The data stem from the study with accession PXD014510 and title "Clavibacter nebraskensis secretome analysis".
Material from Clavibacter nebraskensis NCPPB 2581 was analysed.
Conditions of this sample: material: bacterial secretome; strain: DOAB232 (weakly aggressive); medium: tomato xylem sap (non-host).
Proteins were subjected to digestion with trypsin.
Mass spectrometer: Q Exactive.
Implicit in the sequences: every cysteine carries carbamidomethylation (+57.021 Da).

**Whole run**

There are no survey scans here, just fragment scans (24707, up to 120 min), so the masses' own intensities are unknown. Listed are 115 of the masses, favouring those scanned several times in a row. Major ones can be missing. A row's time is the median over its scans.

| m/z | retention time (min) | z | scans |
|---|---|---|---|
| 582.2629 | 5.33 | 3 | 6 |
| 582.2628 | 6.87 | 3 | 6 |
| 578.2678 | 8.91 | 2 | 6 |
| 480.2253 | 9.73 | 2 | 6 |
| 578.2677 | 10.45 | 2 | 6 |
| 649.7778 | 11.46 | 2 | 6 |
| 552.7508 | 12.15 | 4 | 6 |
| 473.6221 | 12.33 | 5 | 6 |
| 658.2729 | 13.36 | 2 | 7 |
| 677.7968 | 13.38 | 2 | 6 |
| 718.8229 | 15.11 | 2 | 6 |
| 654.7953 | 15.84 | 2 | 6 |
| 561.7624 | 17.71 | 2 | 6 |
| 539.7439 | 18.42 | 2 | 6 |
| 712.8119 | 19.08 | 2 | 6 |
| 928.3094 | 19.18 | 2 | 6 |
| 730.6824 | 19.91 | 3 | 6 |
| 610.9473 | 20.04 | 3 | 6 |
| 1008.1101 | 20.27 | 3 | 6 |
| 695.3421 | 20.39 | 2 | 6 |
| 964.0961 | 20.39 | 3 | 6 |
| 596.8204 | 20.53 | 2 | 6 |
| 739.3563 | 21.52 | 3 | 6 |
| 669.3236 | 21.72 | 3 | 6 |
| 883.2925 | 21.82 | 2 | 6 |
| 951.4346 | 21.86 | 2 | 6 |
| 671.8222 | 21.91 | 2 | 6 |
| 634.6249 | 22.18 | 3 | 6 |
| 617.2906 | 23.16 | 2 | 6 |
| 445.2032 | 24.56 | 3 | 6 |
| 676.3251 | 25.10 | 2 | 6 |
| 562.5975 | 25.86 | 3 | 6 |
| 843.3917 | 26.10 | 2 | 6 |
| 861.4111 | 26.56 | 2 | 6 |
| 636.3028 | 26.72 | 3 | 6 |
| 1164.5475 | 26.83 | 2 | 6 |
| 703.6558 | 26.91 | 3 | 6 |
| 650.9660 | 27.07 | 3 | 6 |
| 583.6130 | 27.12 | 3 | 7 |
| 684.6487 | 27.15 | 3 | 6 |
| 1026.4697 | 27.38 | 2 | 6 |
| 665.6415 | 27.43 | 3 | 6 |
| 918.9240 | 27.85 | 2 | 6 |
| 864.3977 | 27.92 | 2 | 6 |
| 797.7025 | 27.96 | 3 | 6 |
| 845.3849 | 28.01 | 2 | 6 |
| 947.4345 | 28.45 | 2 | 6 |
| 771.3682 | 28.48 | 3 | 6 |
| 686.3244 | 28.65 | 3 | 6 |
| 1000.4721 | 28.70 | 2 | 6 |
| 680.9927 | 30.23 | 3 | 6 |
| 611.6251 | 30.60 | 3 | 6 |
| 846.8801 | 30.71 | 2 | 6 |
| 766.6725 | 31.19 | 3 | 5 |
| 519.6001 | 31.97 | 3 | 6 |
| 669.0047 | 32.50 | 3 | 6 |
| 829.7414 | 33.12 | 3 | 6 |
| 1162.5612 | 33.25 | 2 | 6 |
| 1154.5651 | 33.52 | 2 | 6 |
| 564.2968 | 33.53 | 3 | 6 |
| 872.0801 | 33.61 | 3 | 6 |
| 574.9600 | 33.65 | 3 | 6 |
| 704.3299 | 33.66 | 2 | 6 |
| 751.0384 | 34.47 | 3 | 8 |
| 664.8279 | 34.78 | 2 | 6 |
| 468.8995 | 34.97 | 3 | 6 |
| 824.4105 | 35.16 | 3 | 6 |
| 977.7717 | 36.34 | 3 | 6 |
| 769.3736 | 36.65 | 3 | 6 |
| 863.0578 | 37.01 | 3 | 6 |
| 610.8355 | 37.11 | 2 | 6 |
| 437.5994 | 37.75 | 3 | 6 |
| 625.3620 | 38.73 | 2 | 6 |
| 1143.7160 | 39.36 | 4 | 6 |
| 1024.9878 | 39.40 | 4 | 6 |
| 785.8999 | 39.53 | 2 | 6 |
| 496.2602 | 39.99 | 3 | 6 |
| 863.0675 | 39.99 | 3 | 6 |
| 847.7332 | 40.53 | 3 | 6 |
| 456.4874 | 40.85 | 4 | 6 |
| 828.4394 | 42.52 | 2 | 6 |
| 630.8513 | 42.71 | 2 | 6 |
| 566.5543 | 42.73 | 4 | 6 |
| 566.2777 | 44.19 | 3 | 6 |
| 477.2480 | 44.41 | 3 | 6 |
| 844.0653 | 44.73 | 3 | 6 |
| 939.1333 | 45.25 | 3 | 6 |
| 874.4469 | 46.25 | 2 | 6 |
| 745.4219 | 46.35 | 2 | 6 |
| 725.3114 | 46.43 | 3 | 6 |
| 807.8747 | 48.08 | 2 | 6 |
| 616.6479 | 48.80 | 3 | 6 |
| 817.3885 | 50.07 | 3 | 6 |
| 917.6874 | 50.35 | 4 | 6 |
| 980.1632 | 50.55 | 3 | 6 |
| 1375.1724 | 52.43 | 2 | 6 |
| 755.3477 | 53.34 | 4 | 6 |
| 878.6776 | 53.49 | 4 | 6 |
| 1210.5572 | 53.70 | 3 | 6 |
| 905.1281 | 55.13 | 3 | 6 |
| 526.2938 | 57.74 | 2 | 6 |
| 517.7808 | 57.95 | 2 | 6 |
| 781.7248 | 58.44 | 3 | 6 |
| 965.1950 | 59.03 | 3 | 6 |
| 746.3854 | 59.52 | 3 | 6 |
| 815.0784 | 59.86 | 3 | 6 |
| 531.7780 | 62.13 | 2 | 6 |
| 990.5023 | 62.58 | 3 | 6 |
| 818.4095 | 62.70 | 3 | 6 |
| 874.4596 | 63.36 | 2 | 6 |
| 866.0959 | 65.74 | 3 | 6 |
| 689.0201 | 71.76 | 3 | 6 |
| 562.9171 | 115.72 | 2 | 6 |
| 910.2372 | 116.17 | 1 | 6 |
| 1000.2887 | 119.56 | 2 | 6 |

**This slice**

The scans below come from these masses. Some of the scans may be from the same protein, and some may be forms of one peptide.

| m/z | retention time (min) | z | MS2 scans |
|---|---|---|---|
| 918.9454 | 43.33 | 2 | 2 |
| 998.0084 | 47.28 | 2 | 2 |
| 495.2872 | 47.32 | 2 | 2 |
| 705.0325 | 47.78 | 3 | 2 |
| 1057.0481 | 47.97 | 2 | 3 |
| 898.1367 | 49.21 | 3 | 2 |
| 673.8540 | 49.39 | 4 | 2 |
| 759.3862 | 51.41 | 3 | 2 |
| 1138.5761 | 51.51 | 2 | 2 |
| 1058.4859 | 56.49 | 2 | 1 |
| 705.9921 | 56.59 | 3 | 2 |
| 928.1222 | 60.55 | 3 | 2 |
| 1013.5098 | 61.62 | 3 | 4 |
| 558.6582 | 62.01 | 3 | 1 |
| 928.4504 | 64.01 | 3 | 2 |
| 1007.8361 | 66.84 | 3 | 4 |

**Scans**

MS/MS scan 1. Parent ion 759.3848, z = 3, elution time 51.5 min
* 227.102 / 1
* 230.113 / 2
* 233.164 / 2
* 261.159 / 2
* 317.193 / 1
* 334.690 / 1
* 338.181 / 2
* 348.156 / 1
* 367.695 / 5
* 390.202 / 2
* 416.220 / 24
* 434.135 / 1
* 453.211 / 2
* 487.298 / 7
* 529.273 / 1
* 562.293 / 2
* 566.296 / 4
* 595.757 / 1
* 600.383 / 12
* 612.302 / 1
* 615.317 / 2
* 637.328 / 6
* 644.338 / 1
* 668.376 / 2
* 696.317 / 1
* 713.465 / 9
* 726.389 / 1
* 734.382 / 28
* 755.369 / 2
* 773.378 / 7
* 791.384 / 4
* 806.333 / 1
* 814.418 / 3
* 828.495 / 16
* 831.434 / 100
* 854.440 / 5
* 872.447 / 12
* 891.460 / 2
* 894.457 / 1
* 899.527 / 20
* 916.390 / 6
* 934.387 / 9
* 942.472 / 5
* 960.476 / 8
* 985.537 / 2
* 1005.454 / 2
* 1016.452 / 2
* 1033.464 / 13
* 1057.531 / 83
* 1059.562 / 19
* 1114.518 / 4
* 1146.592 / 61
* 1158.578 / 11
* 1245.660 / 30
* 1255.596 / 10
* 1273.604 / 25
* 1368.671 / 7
Ions assigned: [(227.102, "int PE"), (233.164, "a2"), (261.159, "b2"), (338.181, "y2"), (348.156, "int FEA"), (367.695, "y6^2"), (390.202, "b3"), (416.220, "y7^2"), (453.211, "y3"), (529.273, "y9^2"), (562.293, "b5"), (566.296, "y4"), (615.317, "b6-18"), (637.328, "y5"), (734.382, "y6"), (773.378, "b8-18"), (791.384, "b8"), (814.418, "y7-17"), (831.434, "y7"), (872.447, "b9-18"), (942.472, "y8-18"), (960.476, "y8"), (985.537, "b10-18"), (1057.531, "y9"), (1158.578, "y10"), (1255.596, "y11-18"), (1273.604, "y11"), (1368.671, "y12-18")]
First choice: LFEATAGTVIDTPEPPAIDRY
How sure: 0.99
Runners-up: none found
Protein: Glutamate ABC transporter,substrate-binding protein (gluB, A0AAI9EJK9)
Probably co-isolated: TQIESSCAGVVSCADILAVAAR, charge 3, m/z 760.04; its peaks: b2 230.113, y3 317.193, y5 487.298, y6 600.383, y7 713.465, b7 806.333, y8 828.495, y9 899.527, b9 934.387, b10 1033.464, y10 1059.562, y11 1146.592, y12 1245.660

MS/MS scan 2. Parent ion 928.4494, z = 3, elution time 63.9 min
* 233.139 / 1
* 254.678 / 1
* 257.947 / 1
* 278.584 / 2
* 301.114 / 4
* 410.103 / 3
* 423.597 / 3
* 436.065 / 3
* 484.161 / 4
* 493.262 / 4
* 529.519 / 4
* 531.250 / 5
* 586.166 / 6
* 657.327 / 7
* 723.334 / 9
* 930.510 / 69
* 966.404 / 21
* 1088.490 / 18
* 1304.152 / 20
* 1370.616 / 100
Ions assigned: [(301.114, "b3"), (531.250, "y9-18^2"), (657.327, "b7"), (723.334, "y6"), (966.404, "y8"), (1088.490, "b11"), (1370.616, "y12")]
First choice: N(deam)GQVSAVTTDNVILSGFIDQNEGEFK
How sure: 0.60
Runners-up: none found
Protein: Glutamate ABC transporter,substrate-binding protein (gluB, A0AAI9EJK9), if the peptide is right

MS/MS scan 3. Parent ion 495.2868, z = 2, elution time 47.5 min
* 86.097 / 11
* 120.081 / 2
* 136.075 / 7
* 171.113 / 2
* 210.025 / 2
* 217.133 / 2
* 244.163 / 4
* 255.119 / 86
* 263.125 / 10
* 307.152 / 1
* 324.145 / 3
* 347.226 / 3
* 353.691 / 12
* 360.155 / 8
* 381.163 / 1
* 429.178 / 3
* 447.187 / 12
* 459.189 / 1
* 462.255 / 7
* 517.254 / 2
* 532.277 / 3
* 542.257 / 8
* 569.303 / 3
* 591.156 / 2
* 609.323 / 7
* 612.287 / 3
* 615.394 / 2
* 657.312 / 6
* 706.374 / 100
Ions assigned: [(86.097, "imm L/I"), (120.081, "imm F"), (171.113, "b2"), (347.226, "y3"), (353.691, "y6^2"), (360.155, "int PFD"), (447.187, "int PFDS"), (462.255, "y4"), (609.323, "y5"), (706.374, "y6")]
First choice: LGIPFDSIK
How sure: 0.85
Runners-up: none found
Protein: Glutamate ABC transporter,substrate-binding protein (gluB, A0AAI9EJK9)

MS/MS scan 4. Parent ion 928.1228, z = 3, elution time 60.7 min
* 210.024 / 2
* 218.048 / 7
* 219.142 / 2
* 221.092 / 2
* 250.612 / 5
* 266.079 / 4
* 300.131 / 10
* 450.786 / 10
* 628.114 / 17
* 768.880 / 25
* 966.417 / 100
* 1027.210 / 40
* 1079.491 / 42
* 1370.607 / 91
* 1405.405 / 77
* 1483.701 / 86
Ions assigned: [(300.131, "b3"), (966.417, "y8"), (1079.491, "y9"), (1370.607, "y12"), (1483.701, "y13")]
First choice: NGQVSAVTTDNVILSGFIDQNEGEFK
How sure: 0.60
Runners-up: none found
Protein: Glutamate ABC transporter,substrate-binding protein (gluB, A0AAI9EJK9), if the peptide is right

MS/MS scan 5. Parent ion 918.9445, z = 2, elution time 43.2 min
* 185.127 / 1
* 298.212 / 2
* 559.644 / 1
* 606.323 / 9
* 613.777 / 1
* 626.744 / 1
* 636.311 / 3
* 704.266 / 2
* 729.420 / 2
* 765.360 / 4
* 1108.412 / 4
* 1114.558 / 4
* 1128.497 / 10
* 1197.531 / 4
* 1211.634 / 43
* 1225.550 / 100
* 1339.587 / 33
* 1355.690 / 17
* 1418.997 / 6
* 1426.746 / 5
Ions assigned: [(185.127, "b2"), (298.212, "b3"), (636.311, "y6"), (765.360, "y7"), (1128.497, "y10"), (1225.550, "y11"), (1339.587, "y12")]
First choice: LALAENPTFDEGTTMAR
How sure: 0.90
Runners-up: none found
Protein: Glutamate ABC transporter,substrate-binding protein (gluB, A0AAI9EJK9)

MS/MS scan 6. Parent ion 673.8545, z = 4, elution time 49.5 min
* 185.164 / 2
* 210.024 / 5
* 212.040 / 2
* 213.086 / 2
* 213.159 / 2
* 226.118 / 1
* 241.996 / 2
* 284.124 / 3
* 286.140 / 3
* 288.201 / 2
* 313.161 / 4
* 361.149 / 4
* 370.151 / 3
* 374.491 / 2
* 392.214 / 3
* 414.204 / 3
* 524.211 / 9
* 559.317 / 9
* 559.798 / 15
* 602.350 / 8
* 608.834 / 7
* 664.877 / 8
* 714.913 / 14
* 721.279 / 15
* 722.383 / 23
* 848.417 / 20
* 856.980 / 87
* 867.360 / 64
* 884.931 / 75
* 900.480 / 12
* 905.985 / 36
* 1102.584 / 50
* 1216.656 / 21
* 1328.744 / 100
Ions assigned: [(185.164, "int LV-28"), (213.159, "int LV"), (286.140, "int IGD"), (361.149, "b7-18^2"), (370.151, "b7^2"), (392.214, "y4"), (524.211, "b5"), (602.350, "y6"), (664.877, "y12^2"), (856.980, "y16^2"), (867.360, "b9"), (1102.584, "y10"), (1328.744, "y12")]
First choice: AHDEANTAGIGDLVLINETRPLSASK
How sure: 0.90
Runners-up: none found
Protein: Small ribosomal subunit protein uS17 (rpsQ, A0AAI8ZKA5)

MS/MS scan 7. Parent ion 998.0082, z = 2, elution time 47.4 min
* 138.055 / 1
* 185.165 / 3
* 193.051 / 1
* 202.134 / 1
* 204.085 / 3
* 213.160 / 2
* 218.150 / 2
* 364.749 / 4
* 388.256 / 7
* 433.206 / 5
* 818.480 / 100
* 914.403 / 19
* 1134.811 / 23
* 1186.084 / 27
Ions assigned: [(185.165, "a2"), (213.160, "b2"), (218.150, "y2"), (388.256, "y4"), (818.480, "y8")]
First choice: LVGDGETFTQEPYGIGIAK
How sure: 0.60
Runners-up: none found
Protein: Glutamate ABC transporter,substrate-binding protein (gluB, A0AAI9EJK9), if the peptide is right

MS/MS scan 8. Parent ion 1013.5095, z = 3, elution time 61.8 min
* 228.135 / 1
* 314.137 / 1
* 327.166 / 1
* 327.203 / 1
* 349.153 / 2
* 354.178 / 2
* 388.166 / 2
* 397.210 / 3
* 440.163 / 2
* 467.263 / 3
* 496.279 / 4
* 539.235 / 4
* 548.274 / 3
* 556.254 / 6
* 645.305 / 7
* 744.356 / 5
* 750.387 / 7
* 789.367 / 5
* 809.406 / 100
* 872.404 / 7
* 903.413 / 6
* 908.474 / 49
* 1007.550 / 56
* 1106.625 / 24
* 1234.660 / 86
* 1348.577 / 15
Ions assigned: [(228.135, "b2"), (314.137, "int PTD"), (327.203, "int GAVV"), (354.178, "int PAAN"), (388.166, "b3"), (397.210, "y3"), (467.263, "int PAANI"), (496.279, "y4"), (556.254, "b5-18"), (645.305, "b6"), (789.367, "b8"), (809.406, "y7"), (872.404, "b9-18"), (908.474, "y8"), (1007.550, "y9"), (1106.625, "y10"), (1234.660, "y12")]
First choice: QVCSVAGSTPAANIEATFGAVVVPTDVYSK
How sure: 0.90
Runners-up: none found
Protein: Glutamate ABC transporter,substrate-binding protein (gluB, A0AAI9EJK9)

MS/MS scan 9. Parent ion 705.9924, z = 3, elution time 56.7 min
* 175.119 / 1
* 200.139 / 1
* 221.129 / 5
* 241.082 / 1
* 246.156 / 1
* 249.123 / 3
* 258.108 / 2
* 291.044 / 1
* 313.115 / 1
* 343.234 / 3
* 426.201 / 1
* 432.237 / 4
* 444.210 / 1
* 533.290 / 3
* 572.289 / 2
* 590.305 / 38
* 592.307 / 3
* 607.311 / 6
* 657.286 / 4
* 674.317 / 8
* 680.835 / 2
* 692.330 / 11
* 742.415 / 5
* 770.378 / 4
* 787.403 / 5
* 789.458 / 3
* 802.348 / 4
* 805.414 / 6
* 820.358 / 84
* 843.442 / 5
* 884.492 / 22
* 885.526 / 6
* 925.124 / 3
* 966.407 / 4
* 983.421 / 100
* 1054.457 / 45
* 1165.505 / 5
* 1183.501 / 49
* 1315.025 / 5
Ions assigned: [(175.119, "y1"), (221.129, "a2"), (246.156, "y2"), (249.123, "b2"), (258.108, "int QE"), (432.237, "y3"), (444.210, "int INDT"), (572.289, "y5-18"), (590.305, "y5"), (674.317, "b6-18"), (692.330, "b6"), (787.403, "b7-18"), (802.348, "y7-18"), (805.414, "b7"), (820.358, "y7"), (983.421, "y8"), (1054.457, "y9"), (1183.501, "y10")]
First choice: TFINDTLQEAYDDGTWAR
How sure: 0.99
Runners-up: none found
Protein: Glutamate ABC transporter,substrate-binding protein (gluB, A0AAI9EJK9)

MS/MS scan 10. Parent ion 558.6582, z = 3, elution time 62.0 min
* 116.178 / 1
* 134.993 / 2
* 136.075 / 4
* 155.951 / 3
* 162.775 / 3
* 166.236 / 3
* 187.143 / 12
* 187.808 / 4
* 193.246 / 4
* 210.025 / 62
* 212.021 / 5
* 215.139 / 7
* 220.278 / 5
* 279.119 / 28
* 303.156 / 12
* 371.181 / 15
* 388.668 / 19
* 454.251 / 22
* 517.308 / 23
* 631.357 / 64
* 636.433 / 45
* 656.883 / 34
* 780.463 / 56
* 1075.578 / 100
Ions assigned: [(136.075, "imm Y"), (187.143, "a2"), (215.139, "b2"), (454.251, "y8^2"), (517.308, "y5"), (631.357, "y6"), (1075.578, "y10")]
First choice: TLVATLPAYLNAIASR
How sure: 0.90
Runners-up: none found
Protein: Protein translocase subunit SecA (secA, A0AAI8ZHA8)

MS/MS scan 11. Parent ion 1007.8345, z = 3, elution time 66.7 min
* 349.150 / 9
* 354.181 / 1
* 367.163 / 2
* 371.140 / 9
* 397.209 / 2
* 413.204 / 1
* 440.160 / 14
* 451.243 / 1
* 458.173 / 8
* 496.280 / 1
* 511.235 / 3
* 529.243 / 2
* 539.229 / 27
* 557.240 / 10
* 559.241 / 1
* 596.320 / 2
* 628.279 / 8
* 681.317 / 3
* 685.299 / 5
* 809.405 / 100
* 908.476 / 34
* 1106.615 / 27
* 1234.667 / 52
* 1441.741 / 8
Against scan 8, this peptide measures about 17.03 Da lighter. Recurring here: scan 8's y3, y4, y7, y8, y10 and y12. Shifted by that mass: scan 8's b3 to 371.140, b6 to 628.279.
Ions assigned: [(354.181, "int PAAN"), (371.140, "b3"), (397.209, "y3"), (413.204, "int VPTD"), (440.160, "b4-18"), (458.173, "b4"), (496.280, "y4"), (529.243, "a5"), (539.229, "b5-18"), (557.240, "b5"), (628.279, "b6"), (685.299, "b7"), (809.405, "y7"), (908.476, "y8"), (1106.615, "y10"), (1234.667, "y12")]
First choice: (pyro)-QVCSVAGSTPAANIEATFGAVVVPTDVYSK
How sure: 0.90
Runners-up: none found
Protein: Glutamate ABC transporter,substrate-binding protein (gluB, A0AAI9EJK9)

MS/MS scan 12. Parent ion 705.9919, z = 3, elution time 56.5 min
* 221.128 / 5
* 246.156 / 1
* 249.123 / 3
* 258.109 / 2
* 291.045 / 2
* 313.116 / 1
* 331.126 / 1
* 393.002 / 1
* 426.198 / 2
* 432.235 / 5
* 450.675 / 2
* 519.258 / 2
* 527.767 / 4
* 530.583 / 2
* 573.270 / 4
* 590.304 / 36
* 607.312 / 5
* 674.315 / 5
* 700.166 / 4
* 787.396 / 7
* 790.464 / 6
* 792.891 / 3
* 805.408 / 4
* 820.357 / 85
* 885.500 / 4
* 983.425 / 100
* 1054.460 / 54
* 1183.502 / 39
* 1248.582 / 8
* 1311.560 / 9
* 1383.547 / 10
The same precursor as scan 9 and at about the same time. The peaks in common include scan 9's b7, y2, y3, y5, y7, y8, y9 and y10.
Ions assigned: [(221.128, "a2"), (246.156, "y2"), (249.123, "b2"), (258.109, "int QE"), (313.116, "int NDT-18"), (331.126, "int NDT"), (432.235, "y3"), (573.270, "b5-18"), (590.304, "y5"), (674.315, "b6-18"), (787.396, "b7-18"), (805.408, "b7"), (820.357, "y7"), (983.425, "y8"), (1054.460, "y9"), (1183.502, "y10"), (1311.560, "y11")]
First choice: TFINDTLQEAYDDGTWAR
How sure: 0.99
Runners-up: none found
Protein: Glutamate ABC transporter,substrate-binding protein (gluB, A0AAI9EJK9)

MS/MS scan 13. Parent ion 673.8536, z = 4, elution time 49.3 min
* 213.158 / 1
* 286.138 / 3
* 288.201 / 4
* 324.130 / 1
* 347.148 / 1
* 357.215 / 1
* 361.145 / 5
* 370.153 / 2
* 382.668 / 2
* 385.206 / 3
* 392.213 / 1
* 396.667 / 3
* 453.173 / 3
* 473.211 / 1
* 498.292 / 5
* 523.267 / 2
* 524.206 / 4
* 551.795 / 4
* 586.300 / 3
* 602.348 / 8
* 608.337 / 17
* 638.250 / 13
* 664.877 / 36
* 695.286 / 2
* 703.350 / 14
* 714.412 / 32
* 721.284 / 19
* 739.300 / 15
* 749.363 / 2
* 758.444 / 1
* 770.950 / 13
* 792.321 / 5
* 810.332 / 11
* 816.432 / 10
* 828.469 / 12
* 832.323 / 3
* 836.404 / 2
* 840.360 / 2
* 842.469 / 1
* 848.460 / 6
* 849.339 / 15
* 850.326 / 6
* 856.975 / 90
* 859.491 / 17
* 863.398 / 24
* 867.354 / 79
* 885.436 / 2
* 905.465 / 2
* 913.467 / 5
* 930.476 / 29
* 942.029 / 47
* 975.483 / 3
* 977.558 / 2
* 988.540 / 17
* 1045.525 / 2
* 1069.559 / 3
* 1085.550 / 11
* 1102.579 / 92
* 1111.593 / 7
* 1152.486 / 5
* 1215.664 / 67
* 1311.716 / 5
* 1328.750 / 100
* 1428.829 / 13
The same precursor as scan 6 and at about the same time. Shared peaks include scan 6's b7^2, b9, y4, y6, y10, y12, y12^2 and y16^2.
Ions assigned: [(213.158, "int LV"), (286.138, "int IGD"), (324.130, "b3"), (361.145, "b7-18^2"), (370.153, "b7^2"), (385.206, "int GDLV"), (392.213, "y4"), (396.667, "b8-18^2"), (453.173, "b4"), (524.206, "b5"), (551.795, "y10^2"), (602.348, "y6"), (608.337, "y11^2"), (638.250, "b6"), (664.877, "y12^2"), (714.412, "y13^2"), (721.284, "b7-18"), (739.300, "b7"), (758.444, "y7"), (770.950, "y14^2"), (792.321, "b8-18"), (810.332, "b8"), (828.469, "y15^2"), (842.469, "y8-17"), (848.460, "y16-17^2"), (849.339, "b9-18"), (850.326, "b9-17"), (856.975, "y16^2"), (859.491, "y8"), (867.354, "b9"), (942.029, "y18^2"), (977.558, "y19^2"), (988.540, "y9"), (1085.550, "y10-17"), (1102.579, "y10"), (1111.593, "y22-18^2"), (1152.486, "b12"), (1215.664, "y11"), (1311.716, "y12-17"), (1328.750, "y12")]
First choice: AHDEANTAGIGDLVLINETRPLSASK
How sure: 0.99
Runners-up: none found
Protein: Small ribosomal subunit protein uS17 (rpsQ, A0AAI8ZKA5)

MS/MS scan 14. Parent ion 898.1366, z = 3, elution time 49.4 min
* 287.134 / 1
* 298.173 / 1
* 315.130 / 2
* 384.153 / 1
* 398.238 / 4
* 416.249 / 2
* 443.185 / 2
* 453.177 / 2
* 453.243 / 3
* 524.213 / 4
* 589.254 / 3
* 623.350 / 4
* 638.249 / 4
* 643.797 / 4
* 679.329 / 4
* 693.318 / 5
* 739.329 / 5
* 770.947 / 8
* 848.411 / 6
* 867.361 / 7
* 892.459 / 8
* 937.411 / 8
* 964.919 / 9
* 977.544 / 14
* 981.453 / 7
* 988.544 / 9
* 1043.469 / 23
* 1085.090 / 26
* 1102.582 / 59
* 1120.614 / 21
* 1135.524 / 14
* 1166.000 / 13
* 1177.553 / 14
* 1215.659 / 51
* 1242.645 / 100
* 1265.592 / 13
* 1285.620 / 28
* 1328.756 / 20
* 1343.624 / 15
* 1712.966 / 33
Same neutral mass as scan 6, in a different charge state and at about the same time. Shared peaks include scan 6's b5, b9, y10 and y12.
Ions assigned: [(287.134, "int ANT"), (298.173, "int PLS"), (315.130, "int EAN"), (453.177, "b4"), (524.213, "b5"), (638.249, "b6"), (770.947, "y14^2"), (867.361, "b9"), (892.459, "precursor-17^3"), (977.544, "y19^2"), (988.544, "y9"), (1085.090, "y21^2"), (1102.582, "y10"), (1120.614, "y22^2"), (1215.659, "y11"), (1242.645, "y24^2"), (1265.592, "b13"), (1328.756, "y12"), (1712.966, "y16")]
First choice: AHDEANTAGIGDLVLINETRPLSASK
How sure: 0.99
Runners-up: none found
Protein: Small ribosomal subunit protein uS17 (rpsQ, A0AAI8ZKA5)

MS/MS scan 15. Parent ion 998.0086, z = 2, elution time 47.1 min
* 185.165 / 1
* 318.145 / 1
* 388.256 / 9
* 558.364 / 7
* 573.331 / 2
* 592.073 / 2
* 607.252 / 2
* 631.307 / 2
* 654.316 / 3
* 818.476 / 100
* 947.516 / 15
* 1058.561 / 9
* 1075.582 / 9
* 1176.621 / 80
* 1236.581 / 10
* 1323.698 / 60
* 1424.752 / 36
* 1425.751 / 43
Ions assigned: [(185.165, "a2"), (318.145, "int PYG"), (388.256, "y4"), (558.364, "y6"), (654.316, "b7-18"), (818.476, "y8"), (947.516, "y9"), (1058.561, "y10-17"), (1075.582, "y10"), (1176.621, "y11"), (1323.698, "y12"), (1424.752, "y13"), (1425.751, "y13 13C")]
First choice: LVGDGETFTQEPYGIGIAK
How sure: 0.90
Runners-up: none found
Protein: Glutamate ABC transporter,substrate-binding protein (gluB, A0AAI9EJK9)

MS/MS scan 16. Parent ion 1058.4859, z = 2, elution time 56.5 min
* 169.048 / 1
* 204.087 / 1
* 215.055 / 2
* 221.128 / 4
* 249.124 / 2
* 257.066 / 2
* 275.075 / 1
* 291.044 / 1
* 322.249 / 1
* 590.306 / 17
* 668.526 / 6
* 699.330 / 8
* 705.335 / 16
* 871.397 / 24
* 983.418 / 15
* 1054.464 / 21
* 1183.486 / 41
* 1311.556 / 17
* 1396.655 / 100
The same neutral mass as scan 9, at another charge and at about the same time. Shared peaks include that scan's b2, y5, y8, y9 and y10.
Ions assigned: [(221.128, "a2"), (249.124, "b2"), (590.306, "y5"), (705.335, "y6"), (983.418, "y8"), (1054.464, "y9"), (1183.486, "y10"), (1311.556, "y11")]
First choice: TFINDTLQEAYDDGTWAR
How sure: 0.90
Runners-up: none found
Protein: Glutamate ABC transporter,substrate-binding protein (gluB, A0AAI9EJK9)

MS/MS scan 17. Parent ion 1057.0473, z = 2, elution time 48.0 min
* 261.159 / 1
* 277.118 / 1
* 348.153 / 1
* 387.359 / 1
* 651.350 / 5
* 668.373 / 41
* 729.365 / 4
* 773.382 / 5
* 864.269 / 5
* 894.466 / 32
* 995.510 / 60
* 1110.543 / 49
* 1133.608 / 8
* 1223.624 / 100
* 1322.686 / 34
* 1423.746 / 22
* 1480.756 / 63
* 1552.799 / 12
Relative to scan 1, the neutral mass is about 163.05 Da lighter. Recurring here: scan 1's b2. Shifted by that mass: scan 1's y7 to 668.373 (y6 here), y9 to 894.466 (y8 here), y10 to 995.510 (y9 here), y11 to 1110.543 (y10 here).
Ions assigned: [(261.159, "b2"), (277.118, "int FE"), (348.153, "int FEA"), (651.350, "y6-17"), (668.373, "y6"), (773.382, "b8-18"), (894.466, "y8"), (995.510, "y9"), (1110.543, "y10"), (1223.624, "y11"), (1322.686, "y12"), (1423.746, "y13"), (1480.756, "y14")]
First choice: LFEATAGTVIDTPEPPAIDR
How sure: 0.90
Runners-up: none found
Protein: Glutamate ABC transporter,substrate-binding protein (gluB, A0AAI9EJK9)

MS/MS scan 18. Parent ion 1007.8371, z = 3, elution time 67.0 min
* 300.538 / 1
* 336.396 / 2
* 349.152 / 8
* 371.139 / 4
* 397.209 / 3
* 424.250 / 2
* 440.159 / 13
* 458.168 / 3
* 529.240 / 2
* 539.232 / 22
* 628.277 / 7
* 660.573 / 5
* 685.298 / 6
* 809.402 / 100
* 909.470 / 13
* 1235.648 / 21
Same precursor as scan 11 and at about the same time. Recurring here: that scan's b3, b4, b6, b7, y3 and y7.
Ions assigned: [(371.139, "b3"), (397.209, "y3"), (440.159, "b4-18"), (458.168, "b4"), (539.232, "b5-18"), (628.277, "b6"), (685.298, "b7"), (809.402, "y7")]
First choice: (pyro)-QVCSVAGSTPAANIEATFGAVVVPTDVYSK
How sure: 0.60
Runners-up: none found
Protein: Glutamate ABC transporter,substrate-binding protein (gluB, A0AAI9EJK9), if the peptide is right

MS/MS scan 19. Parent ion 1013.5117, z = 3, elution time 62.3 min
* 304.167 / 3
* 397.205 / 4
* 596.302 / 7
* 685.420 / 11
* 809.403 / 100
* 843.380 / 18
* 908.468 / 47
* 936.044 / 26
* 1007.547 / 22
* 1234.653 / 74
The same precursor as scan 8. The peaks in common include that scan's y3, y7, y8, y9 and y12.
Ions assigned: [(397.205, "y3"), (596.302, "int PAANIE"), (809.403, "y7"), (908.468, "y8"), (1007.547, "y9"), (1234.653, "y12")]
First choice: QVCSVAGSTPAANIEATFGAVVVPTDVYSK
How sure: 0.60
Runners-up: none found
Protein: Glutamate ABC transporter,substrate-binding protein (gluB, A0AAI9EJK9), if the peptide is right

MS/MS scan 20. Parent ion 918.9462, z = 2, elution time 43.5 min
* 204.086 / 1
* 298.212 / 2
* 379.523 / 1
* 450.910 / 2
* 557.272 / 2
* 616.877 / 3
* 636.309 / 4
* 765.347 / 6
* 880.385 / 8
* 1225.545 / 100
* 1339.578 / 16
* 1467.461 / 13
Same precursor as scan 5 and at about the same time. Shared peaks include scan 5's b3, y6, y7, y11 and y12.
Ions assigned: [(298.212, "b3"), (636.309, "y6"), (765.347, "y7"), (880.385, "y8"), (1225.545, "y11"), (1339.578, "y12")]
First choice: LALAENPTFDEGTTMAR
How sure: 0.90
Runners-up: none found
Protein: Glutamate ABC transporter,substrate-binding protein (gluB, A0AAI9EJK9)

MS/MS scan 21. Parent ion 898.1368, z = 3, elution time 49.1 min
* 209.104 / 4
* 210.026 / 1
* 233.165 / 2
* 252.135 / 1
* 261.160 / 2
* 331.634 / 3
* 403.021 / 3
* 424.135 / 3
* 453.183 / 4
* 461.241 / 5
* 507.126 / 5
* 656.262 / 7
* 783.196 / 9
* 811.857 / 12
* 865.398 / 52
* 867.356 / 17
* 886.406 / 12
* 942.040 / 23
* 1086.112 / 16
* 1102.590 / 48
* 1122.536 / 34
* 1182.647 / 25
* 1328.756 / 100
The same neutral mass as scan 6, at another charge and at about the same time. The peaks in common include that scan's b9, y10 and y12.
Ions assigned: [(209.104, "b2"), (867.356, "b9"), (942.040, "y18^2"), (1102.590, "y10"), (1328.756, "y12")]
First choice: AHDEANTAGIGDLVLINETRPLSASK
How sure: 0.60
Runners-up: none found
Protein: Small ribosomal subunit protein uS17 (rpsQ, A0AAI8ZKA5), if the peptide is right

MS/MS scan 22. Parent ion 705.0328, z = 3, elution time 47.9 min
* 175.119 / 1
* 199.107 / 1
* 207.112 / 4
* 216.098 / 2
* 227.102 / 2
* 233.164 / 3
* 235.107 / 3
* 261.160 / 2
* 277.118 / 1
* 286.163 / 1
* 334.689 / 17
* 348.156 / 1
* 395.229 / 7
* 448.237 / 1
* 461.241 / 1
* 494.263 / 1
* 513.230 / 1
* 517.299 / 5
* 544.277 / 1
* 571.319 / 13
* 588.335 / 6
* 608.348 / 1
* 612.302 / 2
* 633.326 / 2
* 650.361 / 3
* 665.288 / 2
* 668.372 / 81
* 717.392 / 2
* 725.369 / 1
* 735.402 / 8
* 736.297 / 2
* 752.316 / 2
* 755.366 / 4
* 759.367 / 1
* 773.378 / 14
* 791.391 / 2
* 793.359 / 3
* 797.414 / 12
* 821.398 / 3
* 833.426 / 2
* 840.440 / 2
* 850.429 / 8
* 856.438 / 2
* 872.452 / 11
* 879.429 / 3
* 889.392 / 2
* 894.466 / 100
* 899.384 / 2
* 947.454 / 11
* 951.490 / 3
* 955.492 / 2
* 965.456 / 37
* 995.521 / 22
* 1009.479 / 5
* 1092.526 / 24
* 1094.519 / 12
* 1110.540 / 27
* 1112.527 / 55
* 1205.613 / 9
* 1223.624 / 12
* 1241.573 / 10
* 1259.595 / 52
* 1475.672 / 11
The same neutral mass as scan 17, in a different charge state and at about the same time. The peaks in common include that scan's b2, y6, y8, y9, y10 and y11.
Ions assigned: [(175.119, "y1"), (199.107, "int TP"), (227.102, "int PE"), (233.164, "a2"), (261.160, "b2"), (277.118, "int FE"), (286.163, "y5^2"), (334.689, "y6^2"), (348.156, "int FEA"), (461.241, "b4"), (494.263, "int PPAID"), (544.277, "b5-18"), (571.319, "y5"), (633.326, "b6"), (650.361, "y6-18"), (668.372, "y6"), (773.378, "b8-18"), (791.391, "b8"), (797.414, "y7"), (872.452, "b9-18"), (894.466, "y8"), (995.521, "y9"), (1092.526, "y10-18"), (1110.540, "y10"), (1205.613, "y11-18"), (1223.624, "y11")]
First choice: LFEATAGTVIDTPEPPAIDR
How sure: 0.99
Runners-up: none found
Protein: Glutamate ABC transporter,substrate-binding protein (gluB, A0AAI9EJK9)

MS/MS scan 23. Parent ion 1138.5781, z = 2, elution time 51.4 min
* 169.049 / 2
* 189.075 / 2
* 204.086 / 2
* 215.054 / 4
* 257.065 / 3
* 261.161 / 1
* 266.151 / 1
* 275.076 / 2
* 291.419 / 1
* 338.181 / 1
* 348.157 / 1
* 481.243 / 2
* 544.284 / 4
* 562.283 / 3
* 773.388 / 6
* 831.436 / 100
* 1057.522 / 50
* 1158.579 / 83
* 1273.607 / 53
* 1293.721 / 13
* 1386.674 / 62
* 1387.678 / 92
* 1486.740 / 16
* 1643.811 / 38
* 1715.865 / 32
The same neutral mass as scan 1, at another charge and at about the same time. The peaks in common include scan 1's b2, b5, y2, y7, y9, y10 and y11.
Ions assigned: [(261.161, "b2"), (266.151, "int PPA"), (338.181, "y2"), (348.157, "int FEA"), (544.284, "b5-18"), (562.283, "b5"), (773.388, "b8-18"), (831.436, "y7"), (1057.522, "y9"), (1158.579, "y10"), (1273.607, "y11"), (1386.674, "y12"), (1387.678, "y12 13C"), (1643.811, "y15")]
First choice: LFEATAGTVIDTPEPPAIDRY
How sure: 0.90
Runners-up: none found
Protein: Glutamate ABC transporter,substrate-binding protein (gluB, A0AAI9EJK9)

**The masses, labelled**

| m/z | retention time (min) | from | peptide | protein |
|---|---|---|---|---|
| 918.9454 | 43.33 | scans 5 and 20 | LALAENPTFDEGTTMAR | gluB |
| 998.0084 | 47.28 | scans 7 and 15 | LVGDGETFTQEPYGIGIAK | gluB |
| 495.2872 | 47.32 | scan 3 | LGIPFDSIK | gluB |
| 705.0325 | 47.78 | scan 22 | LFEATAGTVIDTPEPPAIDR | gluB |
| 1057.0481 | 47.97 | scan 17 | LFEATAGTVIDTPEPPAIDR | gluB |
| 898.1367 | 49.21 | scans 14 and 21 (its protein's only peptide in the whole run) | AHDEANTAGIGDLVLINETRPLSASK | rpsQ (rests on one peptide) |
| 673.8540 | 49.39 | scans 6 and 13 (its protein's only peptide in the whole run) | AHDEANTAGIGDLVLINETRPLSASK | rpsQ (rests on one peptide) |
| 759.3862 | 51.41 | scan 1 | LFEATAGTVIDTPEPPAIDRY | gluB |
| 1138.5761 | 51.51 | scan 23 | LFEATAGTVIDTPEPPAIDRY | gluB |
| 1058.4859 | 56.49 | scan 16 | TFINDTLQEAYDDGTWAR | gluB |
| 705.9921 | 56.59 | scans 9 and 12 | TFINDTLQEAYDDGTWAR | gluB |
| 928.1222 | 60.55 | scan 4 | NGQVSAVTTDNVILSGFIDQNEGEFK (uncertain) | gluB, if the peptide is right |
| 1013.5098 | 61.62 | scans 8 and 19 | QVCSVAGSTPAANIEATFGAVVVPTDVYSK | gluB |
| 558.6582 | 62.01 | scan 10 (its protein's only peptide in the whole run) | TLVATLPAYLNAIASR | secA (rests on one peptide) |
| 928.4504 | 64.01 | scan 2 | N(deam)GQVSAVTTDNVILSGFIDQNEGEFK (uncertain) | gluB, if the peptide is right |
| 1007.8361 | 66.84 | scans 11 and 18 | (pyro)-QVCSVAGSTPAANIEATFGAVVVPTDVYSK | gluB |

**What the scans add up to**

- Scans 1, 3, 5, 8, 9, 11, 12, 15, 16, 17, 20, 22 and 23: 7 peptides of Glutamate ABC transporter,substrate-binding protein (gluB, A0AAI9EJK9). These scans cover residues 49-65, 107-115, 182-211, 244-262 and 269-307 of its 307 residues. Scans 2, 4, 7, 18 and 19 may belong here too.